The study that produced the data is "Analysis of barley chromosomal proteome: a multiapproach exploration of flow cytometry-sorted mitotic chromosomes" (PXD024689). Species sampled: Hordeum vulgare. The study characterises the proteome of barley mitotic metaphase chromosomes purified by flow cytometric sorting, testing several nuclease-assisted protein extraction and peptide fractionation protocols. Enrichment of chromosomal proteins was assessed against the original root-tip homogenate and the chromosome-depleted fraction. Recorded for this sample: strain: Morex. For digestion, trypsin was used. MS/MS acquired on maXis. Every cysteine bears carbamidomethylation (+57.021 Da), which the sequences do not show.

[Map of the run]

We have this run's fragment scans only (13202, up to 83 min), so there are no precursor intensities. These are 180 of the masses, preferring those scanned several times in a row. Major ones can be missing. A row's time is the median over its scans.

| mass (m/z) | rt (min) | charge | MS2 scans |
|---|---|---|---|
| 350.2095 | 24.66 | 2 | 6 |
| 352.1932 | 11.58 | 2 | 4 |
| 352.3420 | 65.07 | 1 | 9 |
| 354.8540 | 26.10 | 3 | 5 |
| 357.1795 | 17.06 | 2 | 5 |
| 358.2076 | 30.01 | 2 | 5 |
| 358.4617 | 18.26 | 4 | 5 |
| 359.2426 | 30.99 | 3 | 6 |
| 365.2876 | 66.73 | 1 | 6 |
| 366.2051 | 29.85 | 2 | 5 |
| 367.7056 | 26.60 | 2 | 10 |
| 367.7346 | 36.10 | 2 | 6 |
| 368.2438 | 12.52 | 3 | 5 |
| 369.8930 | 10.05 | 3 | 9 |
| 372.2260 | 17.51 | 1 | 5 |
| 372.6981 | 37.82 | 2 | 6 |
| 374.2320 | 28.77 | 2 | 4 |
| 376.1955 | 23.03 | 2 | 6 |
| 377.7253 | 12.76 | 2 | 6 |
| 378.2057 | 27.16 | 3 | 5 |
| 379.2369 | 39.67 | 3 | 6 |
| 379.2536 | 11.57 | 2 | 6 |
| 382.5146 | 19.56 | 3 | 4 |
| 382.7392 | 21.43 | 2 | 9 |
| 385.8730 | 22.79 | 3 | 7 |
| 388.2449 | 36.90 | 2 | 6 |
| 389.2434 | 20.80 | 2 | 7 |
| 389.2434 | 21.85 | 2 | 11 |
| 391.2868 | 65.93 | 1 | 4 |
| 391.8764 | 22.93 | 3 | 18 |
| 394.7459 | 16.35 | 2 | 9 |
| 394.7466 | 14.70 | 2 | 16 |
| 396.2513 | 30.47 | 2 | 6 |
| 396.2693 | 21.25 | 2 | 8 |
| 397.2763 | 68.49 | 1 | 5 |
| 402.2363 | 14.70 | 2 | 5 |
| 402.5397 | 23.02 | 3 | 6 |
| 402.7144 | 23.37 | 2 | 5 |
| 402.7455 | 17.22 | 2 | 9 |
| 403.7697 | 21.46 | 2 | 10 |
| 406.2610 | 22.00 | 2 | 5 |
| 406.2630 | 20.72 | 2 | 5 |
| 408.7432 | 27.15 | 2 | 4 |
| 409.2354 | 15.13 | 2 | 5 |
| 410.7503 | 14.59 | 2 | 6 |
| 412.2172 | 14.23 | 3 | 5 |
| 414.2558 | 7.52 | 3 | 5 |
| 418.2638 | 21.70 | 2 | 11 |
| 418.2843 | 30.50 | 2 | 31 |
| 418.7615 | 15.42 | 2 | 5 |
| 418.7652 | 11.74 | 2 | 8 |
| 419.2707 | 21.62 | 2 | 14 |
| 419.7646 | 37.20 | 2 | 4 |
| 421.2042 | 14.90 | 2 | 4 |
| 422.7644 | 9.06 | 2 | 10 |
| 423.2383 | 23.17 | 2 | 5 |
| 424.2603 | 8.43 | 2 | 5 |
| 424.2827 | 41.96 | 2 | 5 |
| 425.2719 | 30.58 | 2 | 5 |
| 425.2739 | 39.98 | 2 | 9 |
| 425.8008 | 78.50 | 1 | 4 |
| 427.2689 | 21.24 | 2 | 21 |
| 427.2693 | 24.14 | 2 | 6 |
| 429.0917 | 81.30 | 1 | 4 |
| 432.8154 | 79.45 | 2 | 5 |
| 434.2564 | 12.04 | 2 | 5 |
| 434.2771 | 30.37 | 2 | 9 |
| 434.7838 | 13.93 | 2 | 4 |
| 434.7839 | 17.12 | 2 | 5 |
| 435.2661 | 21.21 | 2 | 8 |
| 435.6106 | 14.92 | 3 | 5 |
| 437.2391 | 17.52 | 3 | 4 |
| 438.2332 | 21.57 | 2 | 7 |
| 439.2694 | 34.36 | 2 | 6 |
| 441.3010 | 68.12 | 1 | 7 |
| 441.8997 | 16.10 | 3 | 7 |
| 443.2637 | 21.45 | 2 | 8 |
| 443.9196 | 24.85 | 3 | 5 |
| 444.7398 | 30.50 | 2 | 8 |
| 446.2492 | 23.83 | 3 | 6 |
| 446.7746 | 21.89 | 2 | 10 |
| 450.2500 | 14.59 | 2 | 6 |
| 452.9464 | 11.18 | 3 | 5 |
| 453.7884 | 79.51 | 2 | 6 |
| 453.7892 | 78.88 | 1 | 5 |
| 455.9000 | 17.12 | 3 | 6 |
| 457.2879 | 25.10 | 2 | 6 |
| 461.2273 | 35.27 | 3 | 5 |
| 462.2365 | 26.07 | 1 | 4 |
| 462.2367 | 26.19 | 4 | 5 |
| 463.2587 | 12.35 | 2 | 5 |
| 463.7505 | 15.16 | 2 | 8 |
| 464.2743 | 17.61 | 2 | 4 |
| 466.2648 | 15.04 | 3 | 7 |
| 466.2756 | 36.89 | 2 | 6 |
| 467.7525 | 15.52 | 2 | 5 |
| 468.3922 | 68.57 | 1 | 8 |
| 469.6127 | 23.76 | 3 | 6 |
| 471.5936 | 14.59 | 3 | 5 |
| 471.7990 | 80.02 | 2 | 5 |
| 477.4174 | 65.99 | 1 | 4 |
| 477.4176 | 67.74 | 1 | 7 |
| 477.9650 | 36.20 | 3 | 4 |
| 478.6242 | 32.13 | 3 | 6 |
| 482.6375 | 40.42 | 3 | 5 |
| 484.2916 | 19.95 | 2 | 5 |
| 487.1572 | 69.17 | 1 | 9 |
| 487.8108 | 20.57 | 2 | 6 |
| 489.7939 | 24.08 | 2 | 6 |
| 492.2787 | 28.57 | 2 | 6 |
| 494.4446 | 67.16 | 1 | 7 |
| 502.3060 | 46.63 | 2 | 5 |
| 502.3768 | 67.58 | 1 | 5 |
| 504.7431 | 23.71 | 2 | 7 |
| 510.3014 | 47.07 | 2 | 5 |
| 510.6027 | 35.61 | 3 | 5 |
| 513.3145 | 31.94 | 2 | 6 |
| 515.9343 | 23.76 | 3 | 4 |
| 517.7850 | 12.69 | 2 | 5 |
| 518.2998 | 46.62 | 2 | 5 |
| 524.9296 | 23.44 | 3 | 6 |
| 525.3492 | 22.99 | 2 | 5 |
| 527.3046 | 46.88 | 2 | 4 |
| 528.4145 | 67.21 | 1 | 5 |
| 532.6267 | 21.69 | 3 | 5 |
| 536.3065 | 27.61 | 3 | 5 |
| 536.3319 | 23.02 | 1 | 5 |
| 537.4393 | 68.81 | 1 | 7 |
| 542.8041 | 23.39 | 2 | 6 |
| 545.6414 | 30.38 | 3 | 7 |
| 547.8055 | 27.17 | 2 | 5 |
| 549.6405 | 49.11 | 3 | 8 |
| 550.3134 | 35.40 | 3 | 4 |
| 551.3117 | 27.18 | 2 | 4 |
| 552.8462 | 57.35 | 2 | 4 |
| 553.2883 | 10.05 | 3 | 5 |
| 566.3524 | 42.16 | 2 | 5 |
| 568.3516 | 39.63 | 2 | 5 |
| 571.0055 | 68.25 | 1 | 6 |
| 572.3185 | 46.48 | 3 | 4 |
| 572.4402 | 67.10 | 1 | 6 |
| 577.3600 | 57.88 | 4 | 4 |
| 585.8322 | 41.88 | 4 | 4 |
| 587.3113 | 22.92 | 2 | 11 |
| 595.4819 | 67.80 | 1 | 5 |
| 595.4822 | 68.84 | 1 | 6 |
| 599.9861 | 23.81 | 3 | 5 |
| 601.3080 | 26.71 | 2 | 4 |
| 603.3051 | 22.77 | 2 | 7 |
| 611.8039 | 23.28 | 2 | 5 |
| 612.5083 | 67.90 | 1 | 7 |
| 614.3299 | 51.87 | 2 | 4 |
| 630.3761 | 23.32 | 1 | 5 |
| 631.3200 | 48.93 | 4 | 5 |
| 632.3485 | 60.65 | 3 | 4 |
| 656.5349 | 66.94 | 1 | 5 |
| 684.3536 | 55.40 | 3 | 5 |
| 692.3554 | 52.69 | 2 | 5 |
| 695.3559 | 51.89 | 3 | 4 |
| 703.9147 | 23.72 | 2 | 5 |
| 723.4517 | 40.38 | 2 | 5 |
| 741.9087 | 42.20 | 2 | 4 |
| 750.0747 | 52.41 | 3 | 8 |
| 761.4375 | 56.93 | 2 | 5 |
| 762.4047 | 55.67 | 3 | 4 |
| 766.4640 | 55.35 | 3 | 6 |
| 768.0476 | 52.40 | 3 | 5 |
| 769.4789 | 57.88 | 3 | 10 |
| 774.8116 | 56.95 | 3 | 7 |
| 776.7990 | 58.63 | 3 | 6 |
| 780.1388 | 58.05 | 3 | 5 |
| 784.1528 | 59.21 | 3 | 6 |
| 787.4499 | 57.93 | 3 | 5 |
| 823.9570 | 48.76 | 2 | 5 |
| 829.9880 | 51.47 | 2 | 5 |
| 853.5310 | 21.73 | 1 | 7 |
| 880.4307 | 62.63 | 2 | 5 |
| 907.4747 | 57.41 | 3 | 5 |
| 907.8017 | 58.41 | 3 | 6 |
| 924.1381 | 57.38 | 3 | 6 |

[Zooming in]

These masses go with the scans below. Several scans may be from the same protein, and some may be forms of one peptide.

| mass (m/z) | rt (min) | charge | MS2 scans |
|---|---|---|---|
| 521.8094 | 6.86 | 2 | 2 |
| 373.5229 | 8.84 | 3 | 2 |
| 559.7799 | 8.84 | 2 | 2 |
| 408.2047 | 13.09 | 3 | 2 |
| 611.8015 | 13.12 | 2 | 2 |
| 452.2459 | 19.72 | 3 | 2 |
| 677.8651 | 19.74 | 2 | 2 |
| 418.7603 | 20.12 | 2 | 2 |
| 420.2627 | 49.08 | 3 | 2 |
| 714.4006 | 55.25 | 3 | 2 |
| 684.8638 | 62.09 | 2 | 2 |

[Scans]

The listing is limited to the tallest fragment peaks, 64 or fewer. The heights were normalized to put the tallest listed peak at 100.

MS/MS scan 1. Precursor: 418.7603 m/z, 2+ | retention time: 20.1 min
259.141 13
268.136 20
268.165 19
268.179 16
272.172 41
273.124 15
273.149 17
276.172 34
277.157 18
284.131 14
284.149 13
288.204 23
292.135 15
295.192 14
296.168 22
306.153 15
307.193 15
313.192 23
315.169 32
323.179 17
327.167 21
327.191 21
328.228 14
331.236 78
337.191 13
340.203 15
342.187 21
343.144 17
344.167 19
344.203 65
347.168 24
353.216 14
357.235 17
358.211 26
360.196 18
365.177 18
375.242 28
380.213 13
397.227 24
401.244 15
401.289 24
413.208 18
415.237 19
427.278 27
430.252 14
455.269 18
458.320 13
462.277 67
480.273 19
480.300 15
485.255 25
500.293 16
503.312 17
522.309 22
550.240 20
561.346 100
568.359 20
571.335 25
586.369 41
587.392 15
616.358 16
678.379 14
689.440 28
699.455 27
Peaks accounted for: 331.236 is y3 +LAK; 462.277 is y4 +M; 561.346 is y5 +V; 689.440 is y6 +K; 276.172 is b2 +FK; 375.242 is b3 +V; 358.211 is b3-NH3; 337.191 is b6-NH3++; 344.203 is int. VML; 415.237 is int. VMLA
Putative peptide: FKVMLAK
P(correct): 0.80
Protein: Predicted protein (F2EDB5), if the peptide is right

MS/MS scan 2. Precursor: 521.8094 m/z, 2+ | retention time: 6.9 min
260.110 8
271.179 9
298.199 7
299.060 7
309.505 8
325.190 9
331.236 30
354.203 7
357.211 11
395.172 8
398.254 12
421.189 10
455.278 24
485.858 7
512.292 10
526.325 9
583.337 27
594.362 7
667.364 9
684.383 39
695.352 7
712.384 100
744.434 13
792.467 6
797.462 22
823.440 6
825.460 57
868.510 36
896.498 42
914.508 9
Peaks accounted for: 331.236 is y3 +LAK; 744.434 is y6 +RQE; 455.278 is b5; 583.337 is b6 +Q; 712.384 is b7 +E; 825.460 is b8 +L; 896.498 is b9 +A; 695.352 is b7-NH3; 684.383 is a7; 797.462 is a8; 868.510 is a9; 398.254 is int. IRQ
Putative peptide: GGAIRQELAK
P(correct): 0.99
Protein: Predicted protein (F2EDB5)

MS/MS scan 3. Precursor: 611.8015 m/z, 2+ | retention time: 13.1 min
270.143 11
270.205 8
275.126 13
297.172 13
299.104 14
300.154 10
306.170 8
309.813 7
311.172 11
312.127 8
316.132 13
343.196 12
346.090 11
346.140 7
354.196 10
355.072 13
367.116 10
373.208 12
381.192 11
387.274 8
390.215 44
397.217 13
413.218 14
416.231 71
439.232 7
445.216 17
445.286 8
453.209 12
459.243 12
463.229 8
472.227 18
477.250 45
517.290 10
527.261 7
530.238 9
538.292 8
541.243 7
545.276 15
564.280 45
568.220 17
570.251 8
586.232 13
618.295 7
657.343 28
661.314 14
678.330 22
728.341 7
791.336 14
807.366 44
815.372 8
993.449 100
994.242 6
Peaks accounted for: 390.215 is y3 +WGK; 477.250 is y4 +S; 564.280 is y5 +S; 678.330 is y6 +N; 807.366 is y7 +E; 993.449 is y8 +W; 416.231 is b3 +TKW; 545.276 is b4 +E; 459.243 is y4-H2O; 527.261 is b4-H2O; 728.341 is b6-H2O; 815.372 is b7-H2O; 530.238 is b9-NH3++; 316.132 is int. WE
Putative peptide: TKWENSSWGK
P(correct): 0.99
Protein: Predicted protein (F2EDB5)

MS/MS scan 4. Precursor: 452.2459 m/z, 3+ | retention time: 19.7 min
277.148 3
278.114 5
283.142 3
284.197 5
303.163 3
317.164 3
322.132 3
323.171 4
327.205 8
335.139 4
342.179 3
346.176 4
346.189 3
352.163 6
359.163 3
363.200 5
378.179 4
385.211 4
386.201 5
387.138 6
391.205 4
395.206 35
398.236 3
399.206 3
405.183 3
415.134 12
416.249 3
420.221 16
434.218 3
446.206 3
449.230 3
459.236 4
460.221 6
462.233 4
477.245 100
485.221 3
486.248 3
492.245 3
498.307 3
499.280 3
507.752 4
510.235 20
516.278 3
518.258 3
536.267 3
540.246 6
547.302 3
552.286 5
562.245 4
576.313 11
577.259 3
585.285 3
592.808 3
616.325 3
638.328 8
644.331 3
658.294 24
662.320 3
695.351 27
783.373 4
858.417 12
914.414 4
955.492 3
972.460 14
Peaks accounted for: 395.206 is y3 +YGR; 510.235 is y4 +D; 638.328 is y5 +K; 695.351 is y6 +G; 858.417 is y7 +Y; 972.460 is y8 +N; 536.267 is y9++ +V; 592.808 is y10++ +L; 284.197 is b3 +VAL; 378.179 is y3-NH3; 327.205 is int. LVN; 335.139 is int. NYG
Putative peptide: VALVNYGKDYGR
P(correct): 0.99
Protein: Predicted protein (F2EDB5)

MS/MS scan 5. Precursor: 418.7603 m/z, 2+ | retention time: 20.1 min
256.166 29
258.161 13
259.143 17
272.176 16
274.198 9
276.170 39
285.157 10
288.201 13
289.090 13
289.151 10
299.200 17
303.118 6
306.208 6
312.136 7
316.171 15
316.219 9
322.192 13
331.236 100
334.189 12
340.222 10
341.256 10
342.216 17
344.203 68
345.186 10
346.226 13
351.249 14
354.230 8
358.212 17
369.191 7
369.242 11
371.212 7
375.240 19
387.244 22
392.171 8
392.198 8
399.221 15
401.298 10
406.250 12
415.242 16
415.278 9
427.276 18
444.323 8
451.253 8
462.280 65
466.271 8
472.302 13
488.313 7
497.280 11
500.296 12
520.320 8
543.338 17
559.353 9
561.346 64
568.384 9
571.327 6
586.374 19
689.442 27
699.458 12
Peaks accounted for: 331.236 is y3 +LAK; 462.280 is y4 +M; 561.346 is y5 +V; 689.442 is y6 +K; 276.170 is b2 +FK; 375.240 is b3 +V; 258.161 is b2-H2O; 259.143 is b2-NH3; 358.212 is b3-NH3; 316.171 is int. MLA; 344.203 is int. VML; 415.242 is int. VMLA
Putative peptide: FKVMLAK
P(correct): 0.95
Protein: Predicted protein (F2EDB5)

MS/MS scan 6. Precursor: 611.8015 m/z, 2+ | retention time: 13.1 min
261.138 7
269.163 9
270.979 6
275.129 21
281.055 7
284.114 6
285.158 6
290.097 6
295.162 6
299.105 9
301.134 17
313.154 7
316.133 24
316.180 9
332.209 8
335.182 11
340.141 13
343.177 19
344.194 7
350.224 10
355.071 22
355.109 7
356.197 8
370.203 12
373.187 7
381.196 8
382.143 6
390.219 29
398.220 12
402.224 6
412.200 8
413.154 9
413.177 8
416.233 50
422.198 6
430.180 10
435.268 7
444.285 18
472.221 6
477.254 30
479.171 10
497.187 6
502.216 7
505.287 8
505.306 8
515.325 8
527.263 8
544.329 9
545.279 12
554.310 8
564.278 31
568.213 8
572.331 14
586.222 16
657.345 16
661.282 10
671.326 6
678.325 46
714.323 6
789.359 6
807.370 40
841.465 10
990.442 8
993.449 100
The same precursor as scan 3 and at about the same time. Recurring here: scan 3's b3, b4, y3, y4, y5, y6, y7 and y8.
Peaks accounted for: 390.219 is y3 +WGK; 477.254 is y4 +S; 564.278 is y5 +S; 678.325 is y6 +N; 807.370 is y7 +E; 993.449 is y8 +W; 416.233 is b3 +TKW; 545.279 is b4 +E; 373.187 is y3-NH3; 789.359 is y7-H2O; 398.220 is b3-H2O; 527.263 is b4-H2O; 316.133 is int. WE
Putative peptide: TKWENSSWGK
P(correct): 0.99
Protein: Predicted protein (F2EDB5)

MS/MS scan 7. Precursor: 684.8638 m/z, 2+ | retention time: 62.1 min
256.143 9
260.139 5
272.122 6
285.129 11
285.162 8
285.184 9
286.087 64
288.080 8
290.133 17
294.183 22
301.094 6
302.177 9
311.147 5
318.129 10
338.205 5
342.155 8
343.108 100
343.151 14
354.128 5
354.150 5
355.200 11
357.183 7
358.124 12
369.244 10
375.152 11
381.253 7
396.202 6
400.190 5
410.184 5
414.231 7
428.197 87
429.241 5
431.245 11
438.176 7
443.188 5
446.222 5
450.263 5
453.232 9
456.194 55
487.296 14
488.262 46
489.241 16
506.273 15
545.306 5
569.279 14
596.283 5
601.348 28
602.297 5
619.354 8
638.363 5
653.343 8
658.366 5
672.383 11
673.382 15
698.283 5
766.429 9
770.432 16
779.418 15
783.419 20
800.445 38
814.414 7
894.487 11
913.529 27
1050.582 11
Peaks accounted for: 506.273 is y4; 653.343 is y5 +F; 766.429 is y6 +L; 894.487 is y8 +GA; 1050.582 is y10 +GV; 318.129 is b2 +WM; 375.152 is b3 +G; 488.262 is y4-H2O; 290.133 is a2
Putative peptide: WMGVGALFPFSR with an M+1 precursor
P(correct): 0.90
Protein: Glycoside hydrolase family 31 N-terminal domain-containing protein (LOC123440019, A0A8I6WD76)

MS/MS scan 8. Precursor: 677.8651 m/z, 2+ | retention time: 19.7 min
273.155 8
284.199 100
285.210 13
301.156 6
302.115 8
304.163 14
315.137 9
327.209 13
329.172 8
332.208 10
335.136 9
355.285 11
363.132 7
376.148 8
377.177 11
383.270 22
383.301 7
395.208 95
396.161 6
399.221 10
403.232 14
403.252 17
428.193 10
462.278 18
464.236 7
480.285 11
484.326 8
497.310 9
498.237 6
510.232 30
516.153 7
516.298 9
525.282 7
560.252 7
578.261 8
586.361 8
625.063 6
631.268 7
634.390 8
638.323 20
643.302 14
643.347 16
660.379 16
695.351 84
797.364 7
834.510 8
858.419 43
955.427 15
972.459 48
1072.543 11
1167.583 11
Same neutral mass as scan 4, in a different charge state and at about the same time. The peaks in common include scan 4's b3, y3, y4, y5, y6, y7 and y8.
Peaks accounted for: 395.208 is y3 +YGR; 510.232 is y4 +D; 638.323 is y5 +K; 695.351 is y6 +G; 858.419 is y7 +Y; 972.459 is y8 +N; 284.199 is b3 +VAL; 383.270 is b4 +V; 497.310 is b5 +N; 660.379 is b6 +Y; 955.427 is y8-NH3; 1167.583 is y10-NH3; 480.285 is b5-NH3; 643.347 is b6-NH3; 335.136 is int. NYG
Putative peptide: VALVNYGKDYGR
P(correct): 0.99
Protein: Predicted protein (F2EDB5)

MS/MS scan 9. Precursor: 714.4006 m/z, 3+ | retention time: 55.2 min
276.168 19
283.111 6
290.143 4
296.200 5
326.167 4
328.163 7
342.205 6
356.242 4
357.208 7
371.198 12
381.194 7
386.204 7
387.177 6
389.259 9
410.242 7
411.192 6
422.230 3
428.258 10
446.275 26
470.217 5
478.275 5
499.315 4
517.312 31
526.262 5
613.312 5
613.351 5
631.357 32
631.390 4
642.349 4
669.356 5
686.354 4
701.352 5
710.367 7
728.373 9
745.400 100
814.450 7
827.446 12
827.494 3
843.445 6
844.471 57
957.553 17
Peaks accounted for: 276.168 is y2 +TR; 446.275 is y4 +GI; 517.312 is y5 +A; 631.357 is y6 +N; 745.400 is y7 +N; 844.471 is y8 +V; 957.553 is y9 +L; 371.198 is b4; 843.445 is b8; 613.351 is y6-H2O; 728.373 is y7-NH3; 827.446 is y8-NH3; 328.163 is int. VNN; 342.205 is int. IDI
Putative peptide: AALDKWGTIDILVNNAGITR
P(correct): 0.90
Protein: 3-oxoacyl-[acyl-carrier-protein] reductase (LOC123426493, A0A8I6X9C3)

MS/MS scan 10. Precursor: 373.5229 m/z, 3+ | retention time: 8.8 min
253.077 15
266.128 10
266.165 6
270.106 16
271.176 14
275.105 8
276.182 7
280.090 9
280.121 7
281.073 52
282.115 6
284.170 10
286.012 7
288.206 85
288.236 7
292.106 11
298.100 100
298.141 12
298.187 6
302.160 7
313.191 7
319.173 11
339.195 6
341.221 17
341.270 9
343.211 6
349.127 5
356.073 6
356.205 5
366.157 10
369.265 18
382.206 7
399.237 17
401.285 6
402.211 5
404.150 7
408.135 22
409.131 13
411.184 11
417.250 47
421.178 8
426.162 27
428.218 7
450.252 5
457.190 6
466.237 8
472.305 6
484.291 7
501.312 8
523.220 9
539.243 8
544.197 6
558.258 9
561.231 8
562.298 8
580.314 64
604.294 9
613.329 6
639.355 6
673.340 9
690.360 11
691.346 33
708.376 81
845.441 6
Peaks accounted for: 288.206 is y2 +LR; 417.250 is y3 +E; 580.314 is y4 +Y; 708.376 is y5 +Q; 845.441 is y6 +H; 411.184 is b3 +ICH; 539.243 is b4 +Q; 271.176 is y2-NH3; 399.237 is y3-H2O; 562.298 is y4-H2O; 690.360 is y5-H2O; 691.346 is y5-NH3; 421.178 is int. QYE; 426.162 is int. CHQ
Putative peptide: ICHQYELR
P(correct): 0.99
Protein: Glycoside hydrolase family 31 N-terminal domain-containing protein (LOC123440019, A0A8I6WD76)

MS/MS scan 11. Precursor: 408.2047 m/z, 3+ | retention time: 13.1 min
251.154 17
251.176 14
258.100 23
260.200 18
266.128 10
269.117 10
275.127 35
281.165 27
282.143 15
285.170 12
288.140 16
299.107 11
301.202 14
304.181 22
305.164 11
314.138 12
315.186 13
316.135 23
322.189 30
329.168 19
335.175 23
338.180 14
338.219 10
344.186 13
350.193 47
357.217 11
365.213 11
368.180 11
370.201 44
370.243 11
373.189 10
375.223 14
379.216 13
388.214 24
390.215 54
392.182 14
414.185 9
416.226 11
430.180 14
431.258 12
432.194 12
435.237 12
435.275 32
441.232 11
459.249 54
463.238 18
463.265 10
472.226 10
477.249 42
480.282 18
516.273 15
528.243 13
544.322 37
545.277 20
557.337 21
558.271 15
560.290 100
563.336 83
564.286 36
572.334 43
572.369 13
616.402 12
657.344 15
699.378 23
The same neutral mass as scan 3, at another charge and at about the same time. The peaks in common include scan 3's b3, b4, y3, y4 and y5.
Peaks accounted for: 390.215 is y3 +WGK; 477.249 is y4 +S; 564.286 is y5 +S; 416.226 is b3 +TKW; 545.277 is b4 +E; 373.189 is y3-NH3; 528.243 is b4-NH3
Putative peptide: TKWENSSWGK
P(correct): 0.90
Protein: Predicted protein (F2EDB5)

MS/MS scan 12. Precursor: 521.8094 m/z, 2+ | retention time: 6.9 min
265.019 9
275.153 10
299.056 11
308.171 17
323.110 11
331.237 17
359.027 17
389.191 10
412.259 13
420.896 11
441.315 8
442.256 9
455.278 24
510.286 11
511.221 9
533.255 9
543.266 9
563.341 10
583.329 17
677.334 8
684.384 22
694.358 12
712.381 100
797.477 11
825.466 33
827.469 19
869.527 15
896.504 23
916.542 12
Same precursor as scan 2 and at about the same time. Recurring here: scan 2's b5, b7, b8, b9 and y3.
Peaks accounted for: 331.237 is y3 +LAK; 455.278 is b5; 712.381 is b7 +QE; 825.466 is b8 +L; 896.504 is b9 +A; 684.384 is a7
Putative peptide: GGAIRQELAK
P(correct): 0.99
Protein: Predicted protein (F2EDB5)

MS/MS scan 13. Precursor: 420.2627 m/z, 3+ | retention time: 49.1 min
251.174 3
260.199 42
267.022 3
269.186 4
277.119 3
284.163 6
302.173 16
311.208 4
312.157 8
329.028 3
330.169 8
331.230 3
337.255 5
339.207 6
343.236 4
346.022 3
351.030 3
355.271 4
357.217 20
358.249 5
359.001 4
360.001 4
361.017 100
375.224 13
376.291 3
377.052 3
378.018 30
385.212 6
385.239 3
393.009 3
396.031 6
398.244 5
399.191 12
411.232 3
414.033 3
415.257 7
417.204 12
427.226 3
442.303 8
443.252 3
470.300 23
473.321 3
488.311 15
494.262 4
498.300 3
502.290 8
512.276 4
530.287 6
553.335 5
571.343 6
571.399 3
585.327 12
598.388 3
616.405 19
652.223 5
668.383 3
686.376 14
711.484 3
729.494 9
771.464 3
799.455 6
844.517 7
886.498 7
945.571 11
Peaks accounted for: 260.199 is y2 +IK; 375.224 is y3 +D; 488.311 is y4 +I; 616.405 is y5 +K; 729.494 is y6 +I; 844.517 is y7 +D; 945.571 is y8 +T; 415.257 is b4; 530.287 is b5 +D; 771.464 is b7 +IK; 357.217 is y3-H2O; 470.300 is y4-H2O; 598.388 is y5-H2O; 711.484 is y6-H2O; 512.276 is b5-H2O; 502.290 is a5; 284.163 is int. SLT-H2O; 302.173 is int. SLT; 312.157 is int. LTD-H2O; 330.169 is int. LTD; 355.271 is int. IKI; 417.204 is int. SLTD; 443.252 is int. LTDI
Putative peptide: LSLTDIKIDIK
P(correct): 0.99
Protein: Predicted protein (F2EDB5)

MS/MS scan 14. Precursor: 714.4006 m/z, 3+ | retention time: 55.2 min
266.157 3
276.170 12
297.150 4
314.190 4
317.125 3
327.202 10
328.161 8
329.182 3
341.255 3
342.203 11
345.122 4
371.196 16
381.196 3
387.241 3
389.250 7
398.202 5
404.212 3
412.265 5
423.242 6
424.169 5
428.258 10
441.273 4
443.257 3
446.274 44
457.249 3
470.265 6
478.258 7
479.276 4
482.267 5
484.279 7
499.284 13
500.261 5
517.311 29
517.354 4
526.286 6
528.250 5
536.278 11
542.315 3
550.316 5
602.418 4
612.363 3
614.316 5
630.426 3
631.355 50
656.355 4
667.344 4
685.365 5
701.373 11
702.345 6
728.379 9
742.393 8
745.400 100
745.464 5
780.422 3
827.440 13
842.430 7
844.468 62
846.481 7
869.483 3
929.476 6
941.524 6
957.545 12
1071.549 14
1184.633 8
Same precursor as scan 9 and at about the same time. Shared peaks include that scan's b4, y2, y4, y5, y6, y7, y8 and y9.
Peaks accounted for: 276.170 is y2 +TR; 389.250 is y3 +I; 446.274 is y4 +G; 517.311 is y5 +A; 631.355 is y6 +N; 745.400 is y7 +N; 844.468 is y8 +V; 957.545 is y9 +L; 479.276 is y9++; 371.196 is b4; 499.284 is b5 +K; 685.365 is b6 +W; 742.393 is b7 +G; 1071.549 is b10 +TID; 536.278 is b10++; 1184.633 is b11 +I; 428.258 is y4-H2O; 614.316 is y6-NH3; 728.379 is y7-NH3; 827.440 is y8-NH3; 470.265 is y9-H2O++; 482.267 is b5-NH3; 667.344 is b6-H2O; 327.202 is int. LVN; 328.161 is int. VNN; 342.203 is int. IDI; 441.273 is int. DILV
Putative peptide: AALDKWGTIDILVNNAGITR
P(correct): 0.99
Protein: 3-oxoacyl-[acyl-carrier-protein] reductase (LOC123426493, A0A8I6X9C3)

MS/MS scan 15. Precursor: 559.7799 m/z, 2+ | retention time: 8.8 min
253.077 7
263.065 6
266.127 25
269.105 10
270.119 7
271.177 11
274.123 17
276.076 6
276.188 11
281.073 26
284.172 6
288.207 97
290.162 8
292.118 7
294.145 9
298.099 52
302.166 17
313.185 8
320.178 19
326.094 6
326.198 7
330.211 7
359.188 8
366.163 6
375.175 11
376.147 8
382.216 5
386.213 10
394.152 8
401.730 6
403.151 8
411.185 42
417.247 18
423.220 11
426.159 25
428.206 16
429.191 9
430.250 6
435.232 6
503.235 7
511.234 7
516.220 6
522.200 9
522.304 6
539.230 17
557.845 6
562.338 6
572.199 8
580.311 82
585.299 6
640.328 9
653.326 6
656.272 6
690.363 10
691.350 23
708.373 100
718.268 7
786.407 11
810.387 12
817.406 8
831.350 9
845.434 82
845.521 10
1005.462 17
Same neutral mass as scan 10, in a different charge state and at about the same time. The peaks in common include that scan's b3, y2, y3, y4, y5 and y6.
Peaks accounted for: 288.207 is y2 +LR; 417.247 is y3 +E; 580.311 is y4 +Y; 708.373 is y5 +Q; 845.434 is y6 +H; 423.220 is y6++; 1005.462 is y7 +C; 503.235 is y7++; 274.123 is b2 +IC; 411.185 is b3 +H; 270.119 is b4++ +Q; 831.350 is b6 +YE; 271.177 is y2-NH3; 690.363 is y5-H2O; 691.350 is y5-NH3; 266.127 is int. HQ; 298.099 is int. CH; 426.159 is int. CHQ; 429.191 is int. HQY
Putative peptide: ICHQYELR
P(correct): 0.99
Protein: Glycoside hydrolase family 31 N-terminal domain-containing protein (LOC123440019, A0A8I6WD76)

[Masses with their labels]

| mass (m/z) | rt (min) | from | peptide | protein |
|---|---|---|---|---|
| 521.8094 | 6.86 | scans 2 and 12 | GGAIRQELAK | Predicted protein (F2EDB5) |
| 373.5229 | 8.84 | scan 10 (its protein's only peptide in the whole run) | ICHQYELR | Glycoside hydrolase family 31 N-terminal domain-containing protein (A0A8I6WD76) (rests on one peptide) |
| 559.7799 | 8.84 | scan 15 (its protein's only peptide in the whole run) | ICHQYELR | Glycoside hydrolase family 31 N-terminal domain-containing protein (A0A8I6WD76) (rests on one peptide) |
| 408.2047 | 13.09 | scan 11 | TKWENSSWGK | Predicted protein (F2EDB5) |
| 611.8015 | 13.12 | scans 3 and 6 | TKWENSSWGK | Predicted protein (F2EDB5) |
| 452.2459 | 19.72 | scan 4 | VALVNYGKDYGR | Predicted protein (F2EDB5) |
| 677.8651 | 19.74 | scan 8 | VALVNYGKDYGR | Predicted protein (F2EDB5) |
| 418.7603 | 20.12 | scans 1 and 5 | FKVMLAK | Predicted protein (F2EDB5) |
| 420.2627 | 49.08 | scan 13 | LSLTDIKIDIK | Predicted protein (F2EDB5) |
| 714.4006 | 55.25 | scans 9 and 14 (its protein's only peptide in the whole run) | AALDKWGTIDILVNNAGITR | 3-oxoacyl-[acyl-carrier-protein] reductase (A0A8I6X9C3) (rests on one peptide) |
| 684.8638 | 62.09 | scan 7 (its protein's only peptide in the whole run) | WMGVGALFPFSR with an M+1 precursor | Glycoside hydrolase family 31 N-terminal domain-containing protein (A0A8I6WD76) (rests on one peptide) |

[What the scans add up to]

- Scans 2, 3, 4, 5, 6, 8, 11, 12 and 13: 5 peptides of Predicted protein (F2EDB5). These scans cover residues 12-23, 53-63, 82-91, 108-114 and 118-127 of its 135 residues. Scan 1 may belong here too.
- Scans 7, 10 and 15: 2 peptides of Glycoside hydrolase family 31 N-terminal domain-containing protein (LOC123440019, A0A8I6WD76). These scans cover residues 516-527 and 1025-1032 of its 1035 residues.